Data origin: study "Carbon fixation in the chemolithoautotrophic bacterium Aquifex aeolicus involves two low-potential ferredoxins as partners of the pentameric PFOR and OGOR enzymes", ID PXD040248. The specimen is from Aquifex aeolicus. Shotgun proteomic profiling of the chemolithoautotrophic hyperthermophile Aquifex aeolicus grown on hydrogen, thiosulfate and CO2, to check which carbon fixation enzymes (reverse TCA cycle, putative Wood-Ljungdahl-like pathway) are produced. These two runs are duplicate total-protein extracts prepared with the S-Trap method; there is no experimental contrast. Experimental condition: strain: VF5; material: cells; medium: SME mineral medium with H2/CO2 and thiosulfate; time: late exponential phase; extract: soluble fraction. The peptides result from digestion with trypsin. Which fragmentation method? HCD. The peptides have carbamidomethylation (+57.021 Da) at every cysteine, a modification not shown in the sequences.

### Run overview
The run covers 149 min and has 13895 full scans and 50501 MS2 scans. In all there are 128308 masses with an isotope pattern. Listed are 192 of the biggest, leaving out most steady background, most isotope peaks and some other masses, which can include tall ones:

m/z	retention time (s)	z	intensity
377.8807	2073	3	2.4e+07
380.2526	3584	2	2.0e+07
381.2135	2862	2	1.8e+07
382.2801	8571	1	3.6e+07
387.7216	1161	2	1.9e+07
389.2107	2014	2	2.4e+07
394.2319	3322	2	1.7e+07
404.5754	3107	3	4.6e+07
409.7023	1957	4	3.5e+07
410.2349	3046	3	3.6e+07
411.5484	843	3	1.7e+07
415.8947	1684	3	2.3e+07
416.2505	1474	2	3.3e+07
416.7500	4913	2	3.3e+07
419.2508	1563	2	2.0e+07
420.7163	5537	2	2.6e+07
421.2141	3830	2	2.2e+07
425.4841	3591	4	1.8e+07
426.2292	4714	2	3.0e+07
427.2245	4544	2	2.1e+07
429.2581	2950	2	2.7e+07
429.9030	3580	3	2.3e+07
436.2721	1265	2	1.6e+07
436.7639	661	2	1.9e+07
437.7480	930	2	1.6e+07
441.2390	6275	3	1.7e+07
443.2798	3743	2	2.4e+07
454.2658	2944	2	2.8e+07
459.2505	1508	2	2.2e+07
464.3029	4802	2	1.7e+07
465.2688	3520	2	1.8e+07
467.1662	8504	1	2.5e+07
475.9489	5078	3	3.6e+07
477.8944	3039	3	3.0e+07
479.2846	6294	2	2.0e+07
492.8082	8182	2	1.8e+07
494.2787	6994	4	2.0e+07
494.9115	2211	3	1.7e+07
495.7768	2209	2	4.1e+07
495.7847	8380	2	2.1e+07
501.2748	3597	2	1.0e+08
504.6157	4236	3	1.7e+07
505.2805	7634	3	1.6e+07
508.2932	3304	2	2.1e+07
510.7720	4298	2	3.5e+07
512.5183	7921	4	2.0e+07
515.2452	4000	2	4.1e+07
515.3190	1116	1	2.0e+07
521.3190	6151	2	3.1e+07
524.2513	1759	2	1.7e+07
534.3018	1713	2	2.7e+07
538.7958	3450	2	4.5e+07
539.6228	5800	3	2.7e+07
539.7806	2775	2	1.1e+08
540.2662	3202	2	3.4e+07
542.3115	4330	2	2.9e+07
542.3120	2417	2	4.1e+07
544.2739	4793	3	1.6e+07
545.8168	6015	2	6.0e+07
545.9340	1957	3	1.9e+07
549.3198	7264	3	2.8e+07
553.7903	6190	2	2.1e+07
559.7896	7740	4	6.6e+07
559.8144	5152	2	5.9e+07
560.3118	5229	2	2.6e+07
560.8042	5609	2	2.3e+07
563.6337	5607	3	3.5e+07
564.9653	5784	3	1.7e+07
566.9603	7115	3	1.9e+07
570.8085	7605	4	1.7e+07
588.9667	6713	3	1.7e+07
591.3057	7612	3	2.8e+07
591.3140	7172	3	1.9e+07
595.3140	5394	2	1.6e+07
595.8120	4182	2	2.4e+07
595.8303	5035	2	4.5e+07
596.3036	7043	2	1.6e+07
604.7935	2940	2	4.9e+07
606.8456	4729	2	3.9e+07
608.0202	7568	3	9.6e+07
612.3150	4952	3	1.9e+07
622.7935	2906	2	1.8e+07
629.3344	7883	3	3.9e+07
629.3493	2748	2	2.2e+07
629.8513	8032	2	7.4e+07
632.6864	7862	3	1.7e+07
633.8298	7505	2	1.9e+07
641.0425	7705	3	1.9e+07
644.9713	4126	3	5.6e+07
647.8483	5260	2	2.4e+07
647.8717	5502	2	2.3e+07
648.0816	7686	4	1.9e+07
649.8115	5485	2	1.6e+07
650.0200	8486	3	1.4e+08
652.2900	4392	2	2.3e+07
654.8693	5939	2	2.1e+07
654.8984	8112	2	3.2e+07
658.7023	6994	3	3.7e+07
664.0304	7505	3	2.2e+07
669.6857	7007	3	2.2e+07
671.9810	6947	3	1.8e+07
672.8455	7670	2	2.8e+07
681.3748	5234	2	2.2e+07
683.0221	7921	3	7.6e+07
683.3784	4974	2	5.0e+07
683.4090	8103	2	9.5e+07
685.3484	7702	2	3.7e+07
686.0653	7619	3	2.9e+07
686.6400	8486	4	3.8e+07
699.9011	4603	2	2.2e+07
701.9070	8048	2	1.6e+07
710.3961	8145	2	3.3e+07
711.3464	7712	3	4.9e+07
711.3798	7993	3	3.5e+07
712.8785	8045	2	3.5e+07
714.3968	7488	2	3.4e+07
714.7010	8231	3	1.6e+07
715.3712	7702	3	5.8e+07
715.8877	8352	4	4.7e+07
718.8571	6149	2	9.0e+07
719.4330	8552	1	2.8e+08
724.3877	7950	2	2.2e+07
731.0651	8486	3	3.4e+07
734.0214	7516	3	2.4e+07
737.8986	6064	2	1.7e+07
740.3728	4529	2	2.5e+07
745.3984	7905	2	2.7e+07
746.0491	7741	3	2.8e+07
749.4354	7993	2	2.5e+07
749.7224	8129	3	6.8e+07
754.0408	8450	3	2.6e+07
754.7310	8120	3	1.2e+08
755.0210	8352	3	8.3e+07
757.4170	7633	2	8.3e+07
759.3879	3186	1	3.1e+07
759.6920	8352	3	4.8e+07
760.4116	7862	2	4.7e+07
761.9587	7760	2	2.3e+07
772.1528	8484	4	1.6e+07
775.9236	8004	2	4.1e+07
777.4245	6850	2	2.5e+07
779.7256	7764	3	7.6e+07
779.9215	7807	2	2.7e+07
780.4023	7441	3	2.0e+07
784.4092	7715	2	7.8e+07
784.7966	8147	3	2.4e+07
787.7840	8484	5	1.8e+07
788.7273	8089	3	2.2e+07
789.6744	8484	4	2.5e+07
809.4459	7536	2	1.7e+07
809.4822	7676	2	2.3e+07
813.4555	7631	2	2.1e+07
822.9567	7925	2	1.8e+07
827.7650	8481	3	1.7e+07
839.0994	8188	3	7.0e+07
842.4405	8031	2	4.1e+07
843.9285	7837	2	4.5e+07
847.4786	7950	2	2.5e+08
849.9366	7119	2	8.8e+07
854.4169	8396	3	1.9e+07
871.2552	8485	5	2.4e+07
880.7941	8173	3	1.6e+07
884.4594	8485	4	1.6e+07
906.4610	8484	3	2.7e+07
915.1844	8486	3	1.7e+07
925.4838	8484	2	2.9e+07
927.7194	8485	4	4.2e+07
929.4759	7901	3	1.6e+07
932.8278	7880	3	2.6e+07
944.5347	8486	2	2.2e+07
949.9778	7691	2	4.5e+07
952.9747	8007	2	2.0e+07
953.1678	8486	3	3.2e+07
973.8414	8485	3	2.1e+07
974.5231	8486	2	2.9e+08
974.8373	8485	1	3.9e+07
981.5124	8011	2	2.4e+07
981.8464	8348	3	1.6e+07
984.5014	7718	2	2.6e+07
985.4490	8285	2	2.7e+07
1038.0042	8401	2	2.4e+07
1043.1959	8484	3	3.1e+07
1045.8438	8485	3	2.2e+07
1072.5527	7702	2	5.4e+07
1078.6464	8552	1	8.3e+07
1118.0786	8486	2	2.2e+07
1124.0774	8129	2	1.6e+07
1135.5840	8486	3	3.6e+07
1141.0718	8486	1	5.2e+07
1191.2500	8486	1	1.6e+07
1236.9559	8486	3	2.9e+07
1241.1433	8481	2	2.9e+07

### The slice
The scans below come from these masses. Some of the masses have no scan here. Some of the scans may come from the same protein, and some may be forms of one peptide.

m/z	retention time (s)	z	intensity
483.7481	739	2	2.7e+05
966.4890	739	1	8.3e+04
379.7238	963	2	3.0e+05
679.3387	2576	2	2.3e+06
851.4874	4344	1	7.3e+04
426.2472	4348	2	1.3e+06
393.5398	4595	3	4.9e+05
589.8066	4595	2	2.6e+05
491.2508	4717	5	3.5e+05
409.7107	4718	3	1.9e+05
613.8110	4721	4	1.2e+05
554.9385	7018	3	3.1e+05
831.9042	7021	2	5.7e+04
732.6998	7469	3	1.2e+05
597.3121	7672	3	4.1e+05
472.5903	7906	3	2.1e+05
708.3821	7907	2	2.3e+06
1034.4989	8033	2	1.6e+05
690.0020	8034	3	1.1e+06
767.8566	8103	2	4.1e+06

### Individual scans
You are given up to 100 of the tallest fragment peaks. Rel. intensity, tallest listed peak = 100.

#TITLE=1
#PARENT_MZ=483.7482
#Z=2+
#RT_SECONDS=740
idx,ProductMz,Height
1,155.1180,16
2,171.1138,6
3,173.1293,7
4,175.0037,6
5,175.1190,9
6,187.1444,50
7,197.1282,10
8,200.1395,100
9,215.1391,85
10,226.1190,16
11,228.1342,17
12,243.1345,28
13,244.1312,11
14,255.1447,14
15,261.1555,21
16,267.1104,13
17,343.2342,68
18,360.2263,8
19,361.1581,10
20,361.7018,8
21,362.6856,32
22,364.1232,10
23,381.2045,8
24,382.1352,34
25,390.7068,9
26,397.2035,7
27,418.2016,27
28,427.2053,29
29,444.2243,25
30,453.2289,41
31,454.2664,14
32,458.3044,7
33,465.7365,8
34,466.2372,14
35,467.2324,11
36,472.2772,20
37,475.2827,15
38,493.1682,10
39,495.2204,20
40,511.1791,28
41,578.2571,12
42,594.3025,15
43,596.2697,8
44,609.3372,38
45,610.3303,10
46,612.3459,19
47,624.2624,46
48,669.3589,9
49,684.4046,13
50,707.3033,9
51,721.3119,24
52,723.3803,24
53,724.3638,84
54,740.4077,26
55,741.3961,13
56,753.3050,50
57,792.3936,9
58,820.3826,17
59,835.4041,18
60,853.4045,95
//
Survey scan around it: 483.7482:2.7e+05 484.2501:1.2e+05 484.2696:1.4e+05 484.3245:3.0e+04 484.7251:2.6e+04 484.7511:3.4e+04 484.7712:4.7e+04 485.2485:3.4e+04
Match: IEDHEPVK
Match confidence: 0.99
Protein: 2-isopropylmalate synthase (leuA, O67862)
Ions assigned:
| m/z | ion |
|---|---|
| 197.1282 | internal PV |
| 215.1391 | a2 |
| 243.1345 | b2 |
| 267.1104 | internal HE |
| 343.2342 | y3 |
| 361.1581 | b6^2+ |
| 362.6856 | y6^2+ |
| 364.1232 | internal EDH-H2O |
| 382.1352 | internal EDH |
| 418.2016 | y7-H2O^2+ |
| 427.2053 | y7^2+ |
| 454.2664 | y4-H2O |
| 472.2772 | y4 |
| 495.2204 | b4 |
| 511.1791 | internal EDHE |
| 596.2697 | a5 |
| 609.3372 | y5 |
| 624.2624 | b5 |
| 721.3119 | b6 |
| 724.3638 | y6 |
| 792.3936 | a7 |
| 820.3826 | b7 |
| 853.4045 | y7 |

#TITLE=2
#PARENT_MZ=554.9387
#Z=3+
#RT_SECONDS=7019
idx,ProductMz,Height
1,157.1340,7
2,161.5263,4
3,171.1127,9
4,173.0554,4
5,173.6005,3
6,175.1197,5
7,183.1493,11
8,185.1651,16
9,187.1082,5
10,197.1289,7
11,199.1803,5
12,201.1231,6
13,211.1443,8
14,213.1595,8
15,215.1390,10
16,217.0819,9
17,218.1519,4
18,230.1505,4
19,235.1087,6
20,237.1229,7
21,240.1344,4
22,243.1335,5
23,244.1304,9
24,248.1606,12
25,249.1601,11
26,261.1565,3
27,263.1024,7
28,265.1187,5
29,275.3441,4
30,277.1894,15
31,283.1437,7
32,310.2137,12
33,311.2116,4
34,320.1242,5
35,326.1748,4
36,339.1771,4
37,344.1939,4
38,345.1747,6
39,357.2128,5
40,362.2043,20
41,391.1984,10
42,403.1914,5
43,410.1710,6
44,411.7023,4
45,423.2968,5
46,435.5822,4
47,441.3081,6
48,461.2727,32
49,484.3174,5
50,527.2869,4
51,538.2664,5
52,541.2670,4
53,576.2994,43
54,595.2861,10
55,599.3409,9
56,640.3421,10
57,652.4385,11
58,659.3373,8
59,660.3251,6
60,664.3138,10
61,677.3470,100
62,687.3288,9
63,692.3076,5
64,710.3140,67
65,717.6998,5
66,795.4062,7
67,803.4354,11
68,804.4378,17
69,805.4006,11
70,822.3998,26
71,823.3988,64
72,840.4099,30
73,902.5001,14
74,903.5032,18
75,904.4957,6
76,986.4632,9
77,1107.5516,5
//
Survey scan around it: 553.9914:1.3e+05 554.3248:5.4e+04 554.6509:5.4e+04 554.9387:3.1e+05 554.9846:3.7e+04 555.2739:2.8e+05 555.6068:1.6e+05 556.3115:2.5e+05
Match: KDFFGDLYTDVNTK
Match confidence: 0.99
Protein: 2-isopropylmalate synthase (leuA, O67862)
Ions assigned:
| m/z | ion |
|---|---|
| 173.0554 | internal GD |
| 217.0819 | internal TD |
| 230.1505 | y2-H2O |
| 235.1087 | internal DF-CO |
| 237.1229 | internal YT-CO |
| 244.1304 | b2 |
| 248.1606 | y2 |
| 263.1024 | internal DF |
| 265.1187 | internal YT |
| 320.1242 | internal FGD |
| 339.1771 | y6^2+ |
| 344.1939 | y3-H2O |
| 345.1747 | y3-NH3 |
| 362.2043 | y3 |
| 391.1984 | b3 |
| 410.1710 | internal DFF |
| 411.7023 | y7-H2O^2+ |
| 461.2727 | y4 |
| 538.2664 | b4 |
| 576.2994 | y5 |
| 595.2861 | b5 |
| 659.3373 | y6-H2O |
| 660.3251 | y6-NH3 |
| 677.3470 | y6 |
| 692.3076 | b6-H2O |
| 710.3140 | b6 |
| 795.4062 | a7 |
| 822.3998 | y7-H2O |
| 823.3988 | b7 |
| 840.4099 | y7 |
| 986.4632 | b8 |

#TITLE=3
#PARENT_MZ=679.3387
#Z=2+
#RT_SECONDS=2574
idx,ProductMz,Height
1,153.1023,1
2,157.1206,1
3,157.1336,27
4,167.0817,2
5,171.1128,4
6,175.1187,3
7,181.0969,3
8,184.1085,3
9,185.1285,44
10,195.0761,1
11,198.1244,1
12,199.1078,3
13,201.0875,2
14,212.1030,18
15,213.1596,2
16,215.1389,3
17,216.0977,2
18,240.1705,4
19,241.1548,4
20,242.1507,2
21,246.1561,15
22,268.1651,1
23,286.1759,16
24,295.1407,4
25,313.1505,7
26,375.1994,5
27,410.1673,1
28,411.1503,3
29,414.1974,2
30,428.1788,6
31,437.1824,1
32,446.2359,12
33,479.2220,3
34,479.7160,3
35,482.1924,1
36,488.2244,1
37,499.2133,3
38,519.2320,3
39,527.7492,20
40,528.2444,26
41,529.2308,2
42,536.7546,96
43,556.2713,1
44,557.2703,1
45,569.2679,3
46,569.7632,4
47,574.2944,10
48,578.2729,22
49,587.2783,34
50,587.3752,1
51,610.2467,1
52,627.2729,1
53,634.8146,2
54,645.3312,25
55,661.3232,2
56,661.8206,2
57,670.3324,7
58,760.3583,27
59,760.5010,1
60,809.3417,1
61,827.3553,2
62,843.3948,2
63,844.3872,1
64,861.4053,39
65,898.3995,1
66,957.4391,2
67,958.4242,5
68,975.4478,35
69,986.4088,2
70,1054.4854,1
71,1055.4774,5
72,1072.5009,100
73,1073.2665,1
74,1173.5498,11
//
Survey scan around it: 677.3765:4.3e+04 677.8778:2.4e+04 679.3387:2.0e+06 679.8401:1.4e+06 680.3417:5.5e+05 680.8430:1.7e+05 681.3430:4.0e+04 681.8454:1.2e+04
Match: ALTPNTDAQAEAR
Match confidence: 0.99
Protein: 2-isopropylmalate synthase (leuA, O67862)
Ions assigned:
| m/z | ion |
|---|---|
| 157.1336 | a2 |
| 171.1128 | internal TP-CO |
| 175.1187 | y1 |
| 181.0969 | internal TP-H2O |
| 184.1085 | internal PN-CO |
| 185.1285 | b2 |
| 199.1078 | internal TP |
| 201.0875 | internal AE |
| 212.1030 | internal PN |
| 215.1389 | internal LT |
| 216.0977 | internal NT |
| 246.1561 | y2 |
| 268.1651 | b3-H2O |
| 286.1759 | b3 |
| 295.1407 | internal TPN-H2O |
| 313.1505 | internal TPN |
| 375.1994 | y3 |
| 414.1974 | internal TPNT |
| 428.1788 | internal PNTD |
| 446.2359 | y4 |
| 479.2220 | y9-H2O^2+ |
| 479.7160 | y9-NH3^2+ |
| 488.2244 | y9^2+ |
| 499.2133 | internal PNTDA |
| 527.7492 | y10-H2O^2+ |
| 528.2444 | y10-NH3^2+ |
| 536.7546 | y10^2+ |
| 557.2703 | y5-NH3 |
| 574.2944 | y5 |
| 578.2729 | y11-H2O^2+ |
| 587.2783 | y11^2+ |
| 627.2729 | internal PNTDAQ |
| 634.8146 | y12-H2O^2+ |
| 645.3312 | y6 |
| 670.3324 | precursor-H2O^2+ |
| 760.3583 | y7 |
| 843.3948 | y8-H2O |
| 844.3872 | y8-NH3 |
| 861.4053 | y8 |
| 957.4391 | y9-H2O |
| 958.4242 | y9-NH3 |
| 975.4478 | y9 |
| 1054.4854 | y10-H2O |
| 1055.4774 | y10-NH3 |
| 1072.5009 | y10 |
| 1173.5498 | y11 |

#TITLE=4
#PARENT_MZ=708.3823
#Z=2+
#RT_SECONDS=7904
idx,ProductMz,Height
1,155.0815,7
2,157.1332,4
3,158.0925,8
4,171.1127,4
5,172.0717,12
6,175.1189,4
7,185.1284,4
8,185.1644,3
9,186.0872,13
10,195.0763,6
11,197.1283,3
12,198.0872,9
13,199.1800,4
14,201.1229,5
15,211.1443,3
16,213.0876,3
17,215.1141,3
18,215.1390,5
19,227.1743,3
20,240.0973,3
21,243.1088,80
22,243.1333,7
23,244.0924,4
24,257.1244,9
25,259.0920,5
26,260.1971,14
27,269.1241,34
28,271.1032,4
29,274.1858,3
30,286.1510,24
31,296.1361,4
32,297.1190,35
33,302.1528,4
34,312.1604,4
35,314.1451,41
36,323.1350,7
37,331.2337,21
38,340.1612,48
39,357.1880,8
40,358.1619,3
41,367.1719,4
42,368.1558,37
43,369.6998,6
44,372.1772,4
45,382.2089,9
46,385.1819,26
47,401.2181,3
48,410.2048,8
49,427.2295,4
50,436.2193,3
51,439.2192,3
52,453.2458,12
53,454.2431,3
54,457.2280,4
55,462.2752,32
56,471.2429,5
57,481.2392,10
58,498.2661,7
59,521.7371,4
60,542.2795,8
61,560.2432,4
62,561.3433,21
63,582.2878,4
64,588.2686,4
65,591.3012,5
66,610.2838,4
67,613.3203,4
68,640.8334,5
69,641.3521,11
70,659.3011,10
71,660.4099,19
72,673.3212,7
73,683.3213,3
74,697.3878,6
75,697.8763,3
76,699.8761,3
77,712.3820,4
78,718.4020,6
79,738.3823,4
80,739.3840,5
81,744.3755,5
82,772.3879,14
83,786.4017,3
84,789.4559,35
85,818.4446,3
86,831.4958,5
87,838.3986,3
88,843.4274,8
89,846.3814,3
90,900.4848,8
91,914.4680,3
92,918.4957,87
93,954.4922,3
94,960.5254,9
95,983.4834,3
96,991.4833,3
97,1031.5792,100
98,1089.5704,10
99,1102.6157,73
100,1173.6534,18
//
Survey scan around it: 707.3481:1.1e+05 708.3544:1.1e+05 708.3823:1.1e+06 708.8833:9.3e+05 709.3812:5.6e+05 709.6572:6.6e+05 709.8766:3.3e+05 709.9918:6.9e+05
Match: AGNAALEEVVMALK
Match confidence: 0.99
Protein: 2-isopropylmalate synthase (leuA, O67862)
Ions assigned:
| m/z | ion |
|---|---|
| 157.1332 | internal AL-CO |
| 158.0925 | internal NA-CO |
| 172.0717 | internal GN |
| 185.1284 | internal AL |
| 186.0872 | internal NA |
| 215.1141 | a3 |
| 215.1390 | internal LE-CO |
| 243.1088 | b3 |
| 243.1333 | internal LE |
| 257.1244 | internal NAA |
| 259.0920 | internal EE |
| 260.1971 | y2 |
| 286.1510 | a4 |
| 296.1361 | b4-H2O |
| 297.1190 | b4-NH3 |
| 302.1528 | internal VMA |
| 314.1451 | b4 |
| 331.2337 | y3 |
| 357.1880 | a5 |
| 358.1619 | internal EEV |
| 367.1719 | b5-H2O |
| 368.1558 | b5-NH3 |
| 372.1772 | internal LEE |
| 385.1819 | b5 |
| 401.2181 | internal VVMA |
| 457.2280 | internal EEVV |
| 462.2752 | y4 |
| 471.2429 | internal LEEV |
| 481.2392 | b6-NH3 |
| 498.2661 | b6 |
| 561.3433 | y5 |
| 610.2838 | b7-NH3 |
| 660.4099 | y6 |
| 789.4559 | y7 |
| 838.3986 | b9-NH3 |
| 900.4848 | y8-H2O |
| 918.4957 | y8 |
| 954.4922 | b10 |
| 1031.5792 | y9 |
| 1102.6157 | y10 |
| 1173.6534 | y11 |

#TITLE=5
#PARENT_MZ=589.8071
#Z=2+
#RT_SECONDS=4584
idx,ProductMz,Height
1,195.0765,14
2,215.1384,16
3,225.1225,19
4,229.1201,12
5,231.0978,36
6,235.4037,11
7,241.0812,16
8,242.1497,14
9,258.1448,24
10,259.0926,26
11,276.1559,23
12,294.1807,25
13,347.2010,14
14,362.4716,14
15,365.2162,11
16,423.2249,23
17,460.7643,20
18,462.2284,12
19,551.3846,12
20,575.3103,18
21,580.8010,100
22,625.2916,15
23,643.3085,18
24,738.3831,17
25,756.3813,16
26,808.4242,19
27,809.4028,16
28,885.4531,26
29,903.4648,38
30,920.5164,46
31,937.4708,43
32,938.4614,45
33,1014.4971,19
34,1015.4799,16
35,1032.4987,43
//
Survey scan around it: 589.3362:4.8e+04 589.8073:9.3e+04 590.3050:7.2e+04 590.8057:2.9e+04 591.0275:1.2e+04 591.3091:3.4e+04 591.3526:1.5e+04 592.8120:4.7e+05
Match: EELDRIFEK
Match confidence: 0.98
Protein: 2-isopropylmalate synthase (leuA, O67862)
Ions assigned:
| m/z | ion |
|---|---|
| 229.1201 | internal LD |
| 231.0978 | a2 |
| 241.0812 | b2-H2O |
| 258.1448 | y2-H2O |
| 259.0926 | b2 |
| 276.1559 | y2 |
| 423.2249 | y3 |
| 460.7643 | y7^2+ |
| 580.8010 | precursor-H2O^2+ |
| 625.2916 | b5-H2O |
| 643.3085 | b5 |
| 738.3831 | b6-H2O |
| 756.3813 | b6 |
| 885.4531 | b7-H2O |
| 903.4648 | b7 |
| 920.5164 | y7 |
| 1014.4971 | b8-H2O |
| 1015.4799 | b8-NH3 |
| 1032.4987 | b8 |

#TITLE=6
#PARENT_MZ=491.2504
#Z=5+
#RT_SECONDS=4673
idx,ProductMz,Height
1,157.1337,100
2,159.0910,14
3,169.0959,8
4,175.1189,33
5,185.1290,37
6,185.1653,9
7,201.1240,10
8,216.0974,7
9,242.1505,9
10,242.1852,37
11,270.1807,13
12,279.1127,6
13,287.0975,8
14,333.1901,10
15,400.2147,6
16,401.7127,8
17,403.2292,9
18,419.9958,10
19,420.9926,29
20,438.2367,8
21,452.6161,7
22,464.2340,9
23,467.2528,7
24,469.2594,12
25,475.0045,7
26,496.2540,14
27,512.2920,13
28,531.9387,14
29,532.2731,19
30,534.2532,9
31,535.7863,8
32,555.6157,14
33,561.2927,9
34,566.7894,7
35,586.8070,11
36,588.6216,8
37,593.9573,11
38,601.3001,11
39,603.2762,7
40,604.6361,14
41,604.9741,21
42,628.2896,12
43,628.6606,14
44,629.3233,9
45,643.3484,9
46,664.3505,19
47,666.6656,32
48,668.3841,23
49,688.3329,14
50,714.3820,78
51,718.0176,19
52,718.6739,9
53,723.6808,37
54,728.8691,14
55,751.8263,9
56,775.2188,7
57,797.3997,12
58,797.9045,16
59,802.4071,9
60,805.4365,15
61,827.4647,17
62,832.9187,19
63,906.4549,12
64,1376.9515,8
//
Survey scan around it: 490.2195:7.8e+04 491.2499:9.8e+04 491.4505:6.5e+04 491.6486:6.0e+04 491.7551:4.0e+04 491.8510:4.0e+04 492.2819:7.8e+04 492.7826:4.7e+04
Match: AIVGDNAFAHESGIHQHGVLSHR
Match confidence: 0.99
Protein: 2-isopropylmalate synthase (leuA, O67862)
Ions assigned:
| m/z | ion |
|---|---|
| 157.1337 | a2 |
| 175.1189 | y1 |
| 185.1290 | b2 |
| 201.1240 | internal LS |
| 270.1807 | internal IVG |
| 287.0975 | internal GDN |
| 403.2292 | y7^2+ |
| 438.2367 | b5-H2O |
| 467.2528 | y8^2+ |
| 512.2920 | y4 |
| 531.9387 | y14^3+ |
| 532.2731 | y14^3+ M+1 |
| 535.7863 | y9^2+ |
| 555.6157 | y15^3+ |
| 604.6361 | y16^3+ |
| 604.9741 | y16^3+ M+1 |
| 664.3505 | y12^2+ |
| 668.3841 | y6 |
| 723.6808 | y20^3+ |
| 728.8691 | y13^2+ |
| 797.3997 | y14^2+ |
| 797.9045 | y14^2+ M+1 |
| 805.4365 | y7 |
| 832.9187 | y15^2+ |
| 906.4549 | y16^2+ |

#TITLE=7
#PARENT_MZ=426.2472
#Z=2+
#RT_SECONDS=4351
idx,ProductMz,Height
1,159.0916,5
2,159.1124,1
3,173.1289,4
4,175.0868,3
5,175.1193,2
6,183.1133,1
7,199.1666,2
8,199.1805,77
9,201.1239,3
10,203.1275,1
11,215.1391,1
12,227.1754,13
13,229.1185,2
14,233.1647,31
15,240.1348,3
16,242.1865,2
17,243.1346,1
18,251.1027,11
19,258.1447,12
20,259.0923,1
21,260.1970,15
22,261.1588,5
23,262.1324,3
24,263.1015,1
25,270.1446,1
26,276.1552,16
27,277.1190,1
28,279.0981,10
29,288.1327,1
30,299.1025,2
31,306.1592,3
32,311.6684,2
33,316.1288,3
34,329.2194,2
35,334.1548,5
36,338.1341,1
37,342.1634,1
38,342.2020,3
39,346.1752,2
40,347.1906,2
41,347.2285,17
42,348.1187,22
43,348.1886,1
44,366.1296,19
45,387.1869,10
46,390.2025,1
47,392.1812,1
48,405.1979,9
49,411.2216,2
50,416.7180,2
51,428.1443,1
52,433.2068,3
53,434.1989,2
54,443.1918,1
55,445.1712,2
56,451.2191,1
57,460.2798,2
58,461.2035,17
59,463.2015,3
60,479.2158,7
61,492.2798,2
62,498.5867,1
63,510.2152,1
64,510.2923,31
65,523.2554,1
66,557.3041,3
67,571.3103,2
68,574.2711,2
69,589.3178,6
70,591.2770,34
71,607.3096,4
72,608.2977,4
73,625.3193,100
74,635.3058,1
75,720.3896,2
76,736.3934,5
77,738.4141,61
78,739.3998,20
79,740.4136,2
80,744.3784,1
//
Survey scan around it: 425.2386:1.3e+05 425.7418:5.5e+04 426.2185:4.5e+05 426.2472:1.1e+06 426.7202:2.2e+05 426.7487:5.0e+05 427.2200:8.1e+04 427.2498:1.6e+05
Match: LLDYSIK
Match confidence: 0.99
Protein: 2-isopropylmalate synthase (leuA, O67862)
Ions assigned:
| m/z | ion |
|---|---|
| 173.1289 | internal SI-CO |
| 183.1133 | internal SI-H2O |
| 199.1805 | a2 |
| 201.1239 | internal SI |
| 227.1754 | b2 |
| 229.1185 | internal LD |
| 242.1865 | y2-H2O |
| 251.1027 | internal YS |
| 260.1970 | y2 |
| 279.0981 | internal DY |
| 329.2194 | y3-H2O |
| 342.2020 | b3 |
| 347.2285 | y3 |
| 348.1187 | internal DYS-H2O |
| 366.1296 | internal DYS |
| 392.1812 | internal LDY |
| 479.2158 | internal LDYS |
| 492.2798 | y4-H2O |
| 510.2923 | y4 |
| 607.3096 | y5-H2O |
| 608.2977 | y5-NH3 |
| 625.3193 | y5 |
| 720.3896 | y6-H2O |
Likely also present: LFELAEK [z=2] - b2 261.1588, y2 276.1552, y3 347.1906, b3 390.2025, y4 460.2798, y5 589.3178

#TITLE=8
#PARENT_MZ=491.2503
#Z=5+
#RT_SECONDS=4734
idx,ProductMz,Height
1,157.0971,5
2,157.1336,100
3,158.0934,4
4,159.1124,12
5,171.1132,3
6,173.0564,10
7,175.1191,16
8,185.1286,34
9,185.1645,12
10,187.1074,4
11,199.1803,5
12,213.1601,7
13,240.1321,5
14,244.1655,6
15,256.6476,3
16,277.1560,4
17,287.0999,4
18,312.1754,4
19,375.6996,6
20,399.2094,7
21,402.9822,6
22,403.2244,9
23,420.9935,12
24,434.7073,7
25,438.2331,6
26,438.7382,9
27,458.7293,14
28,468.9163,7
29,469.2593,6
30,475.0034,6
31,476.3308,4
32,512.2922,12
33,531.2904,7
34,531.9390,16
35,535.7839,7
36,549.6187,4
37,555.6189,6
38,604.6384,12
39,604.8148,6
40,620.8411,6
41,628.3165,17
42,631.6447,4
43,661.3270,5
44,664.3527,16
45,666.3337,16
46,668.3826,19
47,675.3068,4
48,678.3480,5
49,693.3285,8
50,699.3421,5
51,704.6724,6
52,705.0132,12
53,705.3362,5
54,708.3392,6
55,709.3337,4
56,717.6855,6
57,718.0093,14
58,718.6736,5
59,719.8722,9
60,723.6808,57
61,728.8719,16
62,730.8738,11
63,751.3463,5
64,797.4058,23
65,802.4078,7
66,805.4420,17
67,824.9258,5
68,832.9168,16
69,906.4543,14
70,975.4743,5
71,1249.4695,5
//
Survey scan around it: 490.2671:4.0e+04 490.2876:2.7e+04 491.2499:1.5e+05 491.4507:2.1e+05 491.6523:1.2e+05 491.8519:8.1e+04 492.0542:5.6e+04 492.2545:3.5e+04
The same precursor as scan 6. The peaks in common include that scan's y13^2+, y14^2+, y14^3+, y15^2+, y15^3+, y16^2+, y16^3+ and y20^3+.
Match: AIVGDNAFAHESGIHQHGVLSHR
Match confidence: 0.99
Protein: 2-isopropylmalate synthase (leuA, O67862)
Ions assigned:
| m/z | ion |
|---|---|
| 157.0971 | internal VG |
| 157.1336 | a2 |
| 158.0934 | y1-NH3 |
| 171.1132 | internal GI |
| 173.0564 | internal GD |
| 175.1191 | y1 |
| 185.1286 | b2 |
| 185.1645 | internal IV-CO |
| 213.1601 | internal IV |
| 256.6476 | y4^2+ |
| 287.0999 | internal GDN |
| 312.1754 | y2 |
| 399.2094 | y3 |
| 403.2244 | y7^2+ |
| 438.2331 | b5-H2O |
| 512.2922 | y4 |
| 531.9390 | y14^3+ |
| 535.7839 | y9^2+ |
| 555.6189 | y15^3+ |
| 604.6384 | y16^3+ |
| 620.8411 | y11^2+ |
| 628.3165 | y17^3+ |
| 664.3527 | y12^2+ |
| 666.3337 | y18^3+ |
| 668.3826 | y6 |
| 704.6724 | y19^3+ |
| 705.0132 | y19^3+ M+1 |
| 719.8722 | y13-H2O^2+ |
| 723.6808 | y20^3+ |
| 728.8719 | y13^2+ |
| 797.4058 | y14^2+ |
| 805.4420 | y7 |
| 832.9168 | y15^2+ |
| 906.4543 | y16^2+ |

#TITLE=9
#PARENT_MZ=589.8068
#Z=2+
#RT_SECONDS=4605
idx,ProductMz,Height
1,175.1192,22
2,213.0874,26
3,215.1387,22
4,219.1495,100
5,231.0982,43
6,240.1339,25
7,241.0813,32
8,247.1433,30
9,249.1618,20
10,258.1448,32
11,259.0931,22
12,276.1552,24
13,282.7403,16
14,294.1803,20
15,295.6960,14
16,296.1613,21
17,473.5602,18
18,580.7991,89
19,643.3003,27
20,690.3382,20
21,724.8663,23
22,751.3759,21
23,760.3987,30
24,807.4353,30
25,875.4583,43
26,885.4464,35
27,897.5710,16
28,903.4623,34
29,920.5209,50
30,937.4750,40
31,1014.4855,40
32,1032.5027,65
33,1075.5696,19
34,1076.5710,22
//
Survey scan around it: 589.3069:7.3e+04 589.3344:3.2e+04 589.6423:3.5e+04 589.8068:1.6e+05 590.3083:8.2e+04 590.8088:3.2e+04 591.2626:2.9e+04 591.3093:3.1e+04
The same precursor as scan 5 and at about the same time. Shared peaks include that scan's b2, b5, b7, b8, y2 and y7.
Match: EELDRIFEK
Match confidence: 0.99
Protein: 2-isopropylmalate synthase (leuA, O67862)
Ions assigned:
| m/z | ion |
|---|---|
| 231.0982 | a2 |
| 241.0813 | b2-H2O |
| 258.1448 | y2-H2O |
| 259.0931 | b2 |
| 276.1552 | y2 |
| 580.7991 | precursor-H2O^2+ |
| 643.3003 | b5 |
| 807.4353 | y6 |
| 875.4583 | a7 |
| 885.4464 | b7-H2O |
| 903.4623 | b7 |
| 920.5209 | y7 |
| 1014.4855 | b8-H2O |
| 1032.5027 | b8 |

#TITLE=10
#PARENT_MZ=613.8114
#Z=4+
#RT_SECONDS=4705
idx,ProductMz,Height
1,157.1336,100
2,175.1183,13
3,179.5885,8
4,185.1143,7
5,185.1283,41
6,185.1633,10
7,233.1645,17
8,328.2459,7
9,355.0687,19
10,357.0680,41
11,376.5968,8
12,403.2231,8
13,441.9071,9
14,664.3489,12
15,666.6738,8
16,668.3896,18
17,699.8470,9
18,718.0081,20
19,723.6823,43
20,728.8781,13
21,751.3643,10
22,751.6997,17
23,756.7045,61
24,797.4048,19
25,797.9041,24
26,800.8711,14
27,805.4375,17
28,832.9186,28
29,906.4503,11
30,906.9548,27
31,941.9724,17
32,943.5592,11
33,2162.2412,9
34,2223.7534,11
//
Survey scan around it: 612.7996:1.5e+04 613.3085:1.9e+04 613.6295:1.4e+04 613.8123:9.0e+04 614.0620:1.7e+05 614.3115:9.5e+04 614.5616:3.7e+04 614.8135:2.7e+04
The same neutral mass as scan 6, at another charge. Recurring here: scan 6's y7, y7^2+, y12^2+, y13^2+, y14^2+, y15^2+, y16^2+ and y20^3+.
Match: AIVGDNAFAHESGIHQHGVLSHR
Match confidence: 0.99
Protein: 2-isopropylmalate synthase (leuA, O67862)
Ions assigned:
| m/z | ion |
|---|---|
| 157.1336 | a2 |
| 175.1183 | y1 |
| 185.1283 | b2 |
| 403.2231 | y7^2+ |
| 664.3489 | y12^2+ |
| 668.3896 | y6 |
| 723.6823 | y20^3+ |
| 728.8781 | y13^2+ |
| 751.3643 | b15-H2O^2+ |
| 756.7045 | y21^3+ |
| 797.4048 | y14^2+ |
| 797.9041 | y14^2+ M+1 |
| 805.4375 | y7 |
| 832.9186 | y15^2+ |
| 906.4503 | y16^2+ |
| 941.9724 | y17^2+ |

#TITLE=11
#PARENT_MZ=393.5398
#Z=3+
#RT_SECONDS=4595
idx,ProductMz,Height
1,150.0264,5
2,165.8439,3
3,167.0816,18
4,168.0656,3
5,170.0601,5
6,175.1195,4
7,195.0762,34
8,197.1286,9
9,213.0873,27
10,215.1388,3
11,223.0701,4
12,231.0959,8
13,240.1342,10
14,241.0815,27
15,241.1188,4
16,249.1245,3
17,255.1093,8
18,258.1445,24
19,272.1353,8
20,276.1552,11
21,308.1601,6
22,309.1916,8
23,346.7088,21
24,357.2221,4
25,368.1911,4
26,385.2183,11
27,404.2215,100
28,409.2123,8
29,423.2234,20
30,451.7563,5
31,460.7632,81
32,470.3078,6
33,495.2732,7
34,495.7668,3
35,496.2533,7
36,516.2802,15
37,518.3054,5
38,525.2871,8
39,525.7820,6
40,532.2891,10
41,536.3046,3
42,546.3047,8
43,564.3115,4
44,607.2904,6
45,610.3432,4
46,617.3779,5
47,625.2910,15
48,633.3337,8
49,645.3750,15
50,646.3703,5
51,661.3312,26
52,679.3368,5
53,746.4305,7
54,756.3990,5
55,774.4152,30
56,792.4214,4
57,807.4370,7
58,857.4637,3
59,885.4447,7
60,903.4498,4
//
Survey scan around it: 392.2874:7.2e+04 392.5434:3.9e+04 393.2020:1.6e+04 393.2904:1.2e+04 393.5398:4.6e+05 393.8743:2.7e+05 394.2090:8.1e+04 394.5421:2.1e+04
Same neutral mass as scan 9, at another charge and at about the same time. Shared peaks include that scan's b7, y2 and y6.
Match: EELDRIFEK
Match confidence: 0.99
Protein: 2-isopropylmalate synthase (leuA, O67862)
Ions assigned:
| m/z | ion |
|---|---|
| 231.0959 | a2 |
| 241.0815 | b2-H2O |
| 258.1445 | y2-H2O |
| 272.1353 | internal DR |
| 276.1552 | y2 |
| 346.7088 | y5^2+ |
| 385.2183 | internal LDR |
| 404.2215 | y6^2+ |
| 423.2234 | y3 |
| 451.7563 | y7-H2O^2+ |
| 460.7632 | y7^2+ |
| 516.2802 | y8-H2O^2+ |
| 525.2871 | y8^2+ |
| 532.2891 | internal DRIF |
| 536.3046 | y4 |
| 546.3047 | internal RIFE |
| 625.2910 | b5-H2O |
| 756.3990 | b6 |
| 807.4370 | y6 |
| 885.4447 | b7-H2O |
| 903.4498 | b7 |

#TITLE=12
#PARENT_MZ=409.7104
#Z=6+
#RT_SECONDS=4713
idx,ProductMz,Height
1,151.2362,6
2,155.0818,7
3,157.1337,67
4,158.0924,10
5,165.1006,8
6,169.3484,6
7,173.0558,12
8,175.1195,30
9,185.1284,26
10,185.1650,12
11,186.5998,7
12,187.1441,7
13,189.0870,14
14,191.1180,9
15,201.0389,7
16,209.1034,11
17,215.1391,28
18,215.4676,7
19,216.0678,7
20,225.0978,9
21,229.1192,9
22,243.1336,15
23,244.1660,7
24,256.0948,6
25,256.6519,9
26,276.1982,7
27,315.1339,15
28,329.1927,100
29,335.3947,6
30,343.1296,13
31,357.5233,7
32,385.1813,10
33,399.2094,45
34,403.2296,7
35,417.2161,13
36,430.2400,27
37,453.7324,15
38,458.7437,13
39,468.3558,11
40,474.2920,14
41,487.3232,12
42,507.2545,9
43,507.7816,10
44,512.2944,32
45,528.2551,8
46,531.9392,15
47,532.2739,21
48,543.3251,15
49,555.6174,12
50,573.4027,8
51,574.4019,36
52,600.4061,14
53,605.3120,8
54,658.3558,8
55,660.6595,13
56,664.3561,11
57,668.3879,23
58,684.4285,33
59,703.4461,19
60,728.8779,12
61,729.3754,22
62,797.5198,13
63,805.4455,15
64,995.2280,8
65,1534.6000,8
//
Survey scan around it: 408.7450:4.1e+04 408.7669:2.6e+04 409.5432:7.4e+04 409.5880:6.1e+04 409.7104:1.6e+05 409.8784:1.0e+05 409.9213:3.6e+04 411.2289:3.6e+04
Match: AIVGDNAFAHESGIHQHGVLSHR at M+1
Match confidence: 0.98
Protein: 2-isopropylmalate synthase (leuA, O67862)
Ions assigned:
| m/z | ion |
|---|---|
| 157.1337 | a2 |
| 158.0924 | y1-NH3 |
| 175.1195 | y1 |
| 185.1284 | b2 |
| 256.6519 | y4^2+ |
| 357.5233 | y9^3+ |
| 399.2094 | y3 |
| 403.2296 | y7^2+ |
| 458.7437 | y8-NH3^2+ |
| 507.2545 | b15^3+ |
| 512.2944 | y4 |
| 531.9392 | y14^3+ |
| 532.2739 | y14^3+ M+1 |
| 555.6174 | y15^3+ |
| 664.3561 | y12^2+ |
| 668.3879 | y6 |
| 728.8779 | y13^2+ |
| 729.3754 | y13^2+ M+1 |
| 805.4455 | y7 |

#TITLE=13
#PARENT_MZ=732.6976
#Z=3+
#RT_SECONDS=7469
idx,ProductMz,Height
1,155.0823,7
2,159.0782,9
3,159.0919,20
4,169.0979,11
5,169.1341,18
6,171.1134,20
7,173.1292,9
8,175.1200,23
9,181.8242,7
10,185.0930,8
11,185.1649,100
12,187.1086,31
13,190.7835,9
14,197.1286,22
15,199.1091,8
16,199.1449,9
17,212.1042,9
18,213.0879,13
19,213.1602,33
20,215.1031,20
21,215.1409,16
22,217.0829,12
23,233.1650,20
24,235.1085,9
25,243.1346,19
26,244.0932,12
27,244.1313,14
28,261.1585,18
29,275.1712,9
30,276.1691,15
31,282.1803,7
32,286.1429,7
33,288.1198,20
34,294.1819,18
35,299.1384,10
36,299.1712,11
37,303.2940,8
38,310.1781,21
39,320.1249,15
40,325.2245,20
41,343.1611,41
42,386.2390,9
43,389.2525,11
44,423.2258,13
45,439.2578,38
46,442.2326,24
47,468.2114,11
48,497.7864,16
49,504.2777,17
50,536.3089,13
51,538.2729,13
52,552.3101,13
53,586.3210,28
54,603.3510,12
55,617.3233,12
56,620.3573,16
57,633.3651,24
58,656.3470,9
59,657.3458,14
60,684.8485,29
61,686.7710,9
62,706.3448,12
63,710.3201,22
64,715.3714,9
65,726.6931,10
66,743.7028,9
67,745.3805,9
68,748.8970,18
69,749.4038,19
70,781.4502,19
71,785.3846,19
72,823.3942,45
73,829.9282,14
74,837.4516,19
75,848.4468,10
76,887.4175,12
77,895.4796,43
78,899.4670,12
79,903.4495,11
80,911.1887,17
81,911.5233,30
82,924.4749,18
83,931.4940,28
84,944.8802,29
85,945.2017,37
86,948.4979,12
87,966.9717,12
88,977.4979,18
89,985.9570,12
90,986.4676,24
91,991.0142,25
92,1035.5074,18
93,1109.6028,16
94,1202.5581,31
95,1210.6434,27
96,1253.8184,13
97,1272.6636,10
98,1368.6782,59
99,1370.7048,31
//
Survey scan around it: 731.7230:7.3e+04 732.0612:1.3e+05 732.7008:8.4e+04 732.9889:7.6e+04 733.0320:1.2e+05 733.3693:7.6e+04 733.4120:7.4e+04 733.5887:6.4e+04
Relative to scan 2, this peptide measures about 533.28 Da heavier. Recurring here: that scan's b2, b4, b6, b7 and b8. Moved by the same mass: that scan's y2 to 781.4502 (y6 here), y3 to 895.4796 (y7 here), y6 to 1210.6434 (y10 here).
Match: KDFFGDLYTDVNTKEIYK
Match confidence: 0.99
Protein: 2-isopropylmalate synthase (leuA, O67862)
Ions assigned:
| m/z | ion |
|---|---|
| 244.1313 | b2 |
| 310.1781 | y2 |
| 497.7864 | y8^2+ |
| 538.2729 | b4 |
| 552.3101 | y4 |
| 710.3201 | b6 |
| 726.6931 | precursor-H2O^3+ |
| 781.4502 | y6 |
| 823.3942 | b7 |
| 829.9282 | y14^2+ |
| 887.4175 | b15^2+ |
| 895.4796 | y7 |
| 903.4495 | y15^2+ |
| 986.4676 | b8 |
| 1109.6028 | y9 |
| 1202.5581 | b10 |
| 1210.6434 | y10 |

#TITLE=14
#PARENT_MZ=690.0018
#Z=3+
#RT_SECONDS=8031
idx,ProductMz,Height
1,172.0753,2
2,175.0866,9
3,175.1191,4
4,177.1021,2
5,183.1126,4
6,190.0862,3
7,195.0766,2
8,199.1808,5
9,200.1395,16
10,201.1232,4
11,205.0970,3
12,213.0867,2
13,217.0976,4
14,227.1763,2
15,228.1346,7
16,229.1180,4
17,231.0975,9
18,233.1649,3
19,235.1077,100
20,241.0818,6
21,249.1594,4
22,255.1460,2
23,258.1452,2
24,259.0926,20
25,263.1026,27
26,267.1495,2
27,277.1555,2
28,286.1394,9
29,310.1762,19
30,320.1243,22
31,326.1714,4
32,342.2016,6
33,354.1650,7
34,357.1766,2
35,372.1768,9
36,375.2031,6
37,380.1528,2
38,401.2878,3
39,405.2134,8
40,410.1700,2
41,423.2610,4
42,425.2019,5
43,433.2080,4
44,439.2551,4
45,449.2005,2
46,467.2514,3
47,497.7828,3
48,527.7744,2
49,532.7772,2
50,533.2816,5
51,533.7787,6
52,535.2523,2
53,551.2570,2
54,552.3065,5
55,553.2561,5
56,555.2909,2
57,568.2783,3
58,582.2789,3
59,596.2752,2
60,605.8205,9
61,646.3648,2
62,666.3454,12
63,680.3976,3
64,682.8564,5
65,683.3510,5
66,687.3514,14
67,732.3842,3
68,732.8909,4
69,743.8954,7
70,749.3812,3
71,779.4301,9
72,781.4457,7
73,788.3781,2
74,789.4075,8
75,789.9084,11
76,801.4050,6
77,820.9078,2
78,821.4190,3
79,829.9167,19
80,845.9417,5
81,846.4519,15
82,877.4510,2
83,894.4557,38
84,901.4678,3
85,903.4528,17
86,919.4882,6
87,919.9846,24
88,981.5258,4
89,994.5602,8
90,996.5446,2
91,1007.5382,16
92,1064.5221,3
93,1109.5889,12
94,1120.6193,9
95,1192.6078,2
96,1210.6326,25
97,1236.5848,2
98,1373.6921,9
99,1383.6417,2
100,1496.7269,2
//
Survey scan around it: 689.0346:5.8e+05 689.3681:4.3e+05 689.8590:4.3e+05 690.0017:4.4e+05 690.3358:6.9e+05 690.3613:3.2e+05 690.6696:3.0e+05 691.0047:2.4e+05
Compared with scan 13, this peptide measures about 128.09 Da lighter. The peaks in common include scan 13's y2, y4, y6, y8^2+, y9, y10, y14^2+ and y15^2+.
Match: DFFGDLYTDVNTKEIYK
Match confidence: 0.99
Protein: 2-isopropylmalate synthase (leuA, O67862)
Ions assigned:
| m/z | ion |
|---|---|
| 177.1021 | internal FG-CO |
| 201.1232 | internal DL-CO |
| 205.0970 | internal FG |
| 229.1180 | internal DL |
| 235.1077 | a2 |
| 249.1594 | internal LY-CO |
| 258.1452 | internal KE |
| 263.1026 | b2 |
| 277.1555 | internal LY |
| 286.1394 | internal GDL |
| 310.1762 | y2 |
| 320.1243 | internal FGD |
| 410.1700 | b3 |
| 423.2610 | y3 |
| 433.2080 | internal FGDL |
| 449.2005 | internal GDLY |
| 497.7828 | y8^2+ |
| 552.3065 | y4 |
| 555.2909 | y9^2+ |
| 605.8205 | y10^2+ |
| 680.3976 | y5 |
| 687.3514 | y11^2+ |
| 743.8954 | y12^2+ |
| 781.4457 | y6 |
| 801.4050 | y13^2+ |
| 820.9078 | y14-H2O^2+ |
| 829.9167 | y14^2+ |
| 903.4528 | y15^2+ |
| 994.5602 | y8 |
| 1109.5889 | y9 |
| 1210.6326 | y10 |
| 1373.6921 | y11 |
Likely also present: EELIDILQDYK [z=2] - b2 259.0926, b3 372.1768, y3 425.2019, y5 666.3454, y6 779.4301, y7 894.4557, y8 1007.5382, y9 1120.6193

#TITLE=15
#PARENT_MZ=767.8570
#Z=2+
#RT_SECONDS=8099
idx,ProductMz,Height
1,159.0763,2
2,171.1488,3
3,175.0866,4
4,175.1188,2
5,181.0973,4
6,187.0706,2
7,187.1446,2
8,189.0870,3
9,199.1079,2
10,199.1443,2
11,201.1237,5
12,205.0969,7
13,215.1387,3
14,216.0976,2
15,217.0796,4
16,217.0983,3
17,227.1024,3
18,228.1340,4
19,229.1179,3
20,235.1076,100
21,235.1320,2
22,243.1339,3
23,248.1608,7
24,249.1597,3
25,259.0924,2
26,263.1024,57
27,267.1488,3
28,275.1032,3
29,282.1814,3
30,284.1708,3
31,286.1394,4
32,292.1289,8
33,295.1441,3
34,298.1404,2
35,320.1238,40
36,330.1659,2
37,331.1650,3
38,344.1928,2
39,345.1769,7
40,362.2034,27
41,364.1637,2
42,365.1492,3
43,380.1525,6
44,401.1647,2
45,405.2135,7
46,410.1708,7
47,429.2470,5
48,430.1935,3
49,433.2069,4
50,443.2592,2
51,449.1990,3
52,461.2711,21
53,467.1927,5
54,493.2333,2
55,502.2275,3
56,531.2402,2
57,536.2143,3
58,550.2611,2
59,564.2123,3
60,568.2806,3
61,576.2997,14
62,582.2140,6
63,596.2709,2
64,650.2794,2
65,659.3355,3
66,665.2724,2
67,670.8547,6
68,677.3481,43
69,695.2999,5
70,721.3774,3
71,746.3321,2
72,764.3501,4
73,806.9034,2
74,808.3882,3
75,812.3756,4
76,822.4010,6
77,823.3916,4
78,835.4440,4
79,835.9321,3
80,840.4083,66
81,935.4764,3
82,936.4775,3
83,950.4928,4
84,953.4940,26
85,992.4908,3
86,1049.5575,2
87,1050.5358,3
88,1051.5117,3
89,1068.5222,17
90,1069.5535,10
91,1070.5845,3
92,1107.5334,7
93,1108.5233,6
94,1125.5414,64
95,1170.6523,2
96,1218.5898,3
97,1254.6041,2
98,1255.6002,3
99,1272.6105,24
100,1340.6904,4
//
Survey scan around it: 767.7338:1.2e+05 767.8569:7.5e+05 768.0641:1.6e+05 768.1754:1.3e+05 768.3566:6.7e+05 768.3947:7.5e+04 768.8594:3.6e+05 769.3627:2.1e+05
Compared with scan 2, this peptide measures about 128.09 Da lighter. The peaks in common include that scan's y2, y3, y4, y5, y6 and y7. Shifted by that mass: scan 2's b3 to 263.1024 (b2 here), b4 to 410.1708 (b3 here), b5 to 467.1927 (b4 here), b6 to 582.2140 (b5 here), b7 to 695.2999 (b6 here).
Match: DFFGDLYTDVNTK
Match confidence: 0.99
Protein: 2-isopropylmalate synthase (leuA, O67862)
Ions assigned:
| m/z | ion |
|---|---|
| 189.0870 | internal TD-CO |
| 201.1237 | internal DL-CO |
| 205.0969 | internal FG |
| 216.0976 | internal NT |
| 217.0796 | internal TD |
| 229.1179 | internal DL |
| 235.1076 | a2 |
| 248.1608 | y2 |
| 263.1024 | b2 |
| 267.1488 | internal FF-CO |
| 286.1394 | internal GDL |
| 295.1441 | internal FF |
| 320.1238 | internal FGD |
| 344.1928 | y3-H2O |
| 345.1769 | y3-NH3 |
| 362.2034 | y3 |
| 410.1708 | b3 |
| 430.1935 | internal TDVN |
| 433.2069 | internal FGDL |
| 443.2592 | y4-H2O |
| 461.2711 | y4 |
| 467.1927 | b4 |
| 564.2123 | b5-H2O |
| 576.2997 | y5 |
| 582.2140 | b5 |
| 659.3355 | y6-H2O |
| 677.3481 | y6 |
| 695.2999 | b6 |
| 822.4010 | y7-H2O |
| 840.4083 | y7 |
| 935.4764 | y8-H2O |
| 936.4775 | y8-H2O M+1 |
| 953.4940 | y8 |
| 1068.5222 | y9 |
| 1107.5334 | y10-H2O |
| 1108.5233 | y10-NH3 |
| 1125.5414 | y10 |
| 1254.6041 | y11-H2O |
| 1255.6002 | y11-H2O M+1 |
| 1272.6105 | y11 |

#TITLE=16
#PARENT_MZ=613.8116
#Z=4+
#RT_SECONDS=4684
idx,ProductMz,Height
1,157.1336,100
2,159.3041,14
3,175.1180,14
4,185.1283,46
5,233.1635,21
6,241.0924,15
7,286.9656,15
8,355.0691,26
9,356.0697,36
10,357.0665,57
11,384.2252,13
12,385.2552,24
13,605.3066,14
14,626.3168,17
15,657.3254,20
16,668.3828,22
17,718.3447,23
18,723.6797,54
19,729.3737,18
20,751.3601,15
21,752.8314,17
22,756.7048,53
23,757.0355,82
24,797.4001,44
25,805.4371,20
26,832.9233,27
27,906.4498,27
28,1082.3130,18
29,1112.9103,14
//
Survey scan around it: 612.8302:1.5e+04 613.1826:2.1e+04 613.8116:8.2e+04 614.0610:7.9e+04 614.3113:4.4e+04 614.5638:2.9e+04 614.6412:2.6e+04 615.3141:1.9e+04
The same precursor as scan 10 and at about the same time. Recurring here: scan 10's y1, y6, y7, y14^2+, y15^2+, y16^2+, y20^3+ and y21^3+.
Match: AIVGDNAFAHESGIHQHGVLSHR
Match confidence: 0.90
Protein: 2-isopropylmalate synthase (leuA, O67862)
Ions assigned:
| m/z | ion |
|---|---|
| 157.1336 | a2 |
| 175.1180 | y1 |
| 185.1283 | b2 |
| 668.3828 | y6 |
| 723.6797 | y20^3+ |
| 751.3601 | b15-H2O^2+ |
| 756.7048 | y21^3+ |
| 757.0355 | y21^3+ M+1 |
| 797.4001 | y14^2+ |
| 805.4371 | y7 |
| 832.9233 | y15^2+ |
| 906.4498 | y16^2+ |

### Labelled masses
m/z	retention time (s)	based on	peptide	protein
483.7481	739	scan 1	IEDHEPVK	leuA
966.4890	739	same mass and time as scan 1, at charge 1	IEDHEPVK	leuA
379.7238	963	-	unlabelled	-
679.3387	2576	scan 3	ALTPNTDAQAEAR	leuA
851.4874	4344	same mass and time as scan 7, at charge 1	LLDYSIK	leuA
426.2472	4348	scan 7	LLDYSIK	leuA
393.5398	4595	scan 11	EELDRIFEK	leuA
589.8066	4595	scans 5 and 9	EELDRIFEK	leuA
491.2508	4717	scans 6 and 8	AIVGDNAFAHESGIHQHGVLSHR	leuA
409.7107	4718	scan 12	AIVGDNAFAHESGIHQHGVLSHR at M+1	leuA
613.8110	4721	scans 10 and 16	AIVGDNAFAHESGIHQHGVLSHR	leuA
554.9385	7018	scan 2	KDFFGDLYTDVNTK	leuA
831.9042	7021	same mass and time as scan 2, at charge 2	KDFFGDLYTDVNTK	leuA
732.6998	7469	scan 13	KDFFGDLYTDVNTKEIYK	leuA
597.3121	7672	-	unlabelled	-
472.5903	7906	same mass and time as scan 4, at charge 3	AGNAALEEVVMALK	leuA
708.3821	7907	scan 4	AGNAALEEVVMALK	leuA
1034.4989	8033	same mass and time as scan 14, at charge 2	DFFGDLYTDVNTKEIYK	leuA
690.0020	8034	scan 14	DFFGDLYTDVNTKEIYK	leuA
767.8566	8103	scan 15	DFFGDLYTDVNTK	leuA

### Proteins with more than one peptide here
- Scans 1, 2, 3, 4, 5, 6, 7, 8, 9, 10, 11, 12, 13, 14, 15 and 16: 10 peptides of 2-isopropylmalate synthase (leuA, O67862). These scans cover residues 236-249, 252-269, 287-309, 352-360, 387-394 and 448-467 of its 520 residues.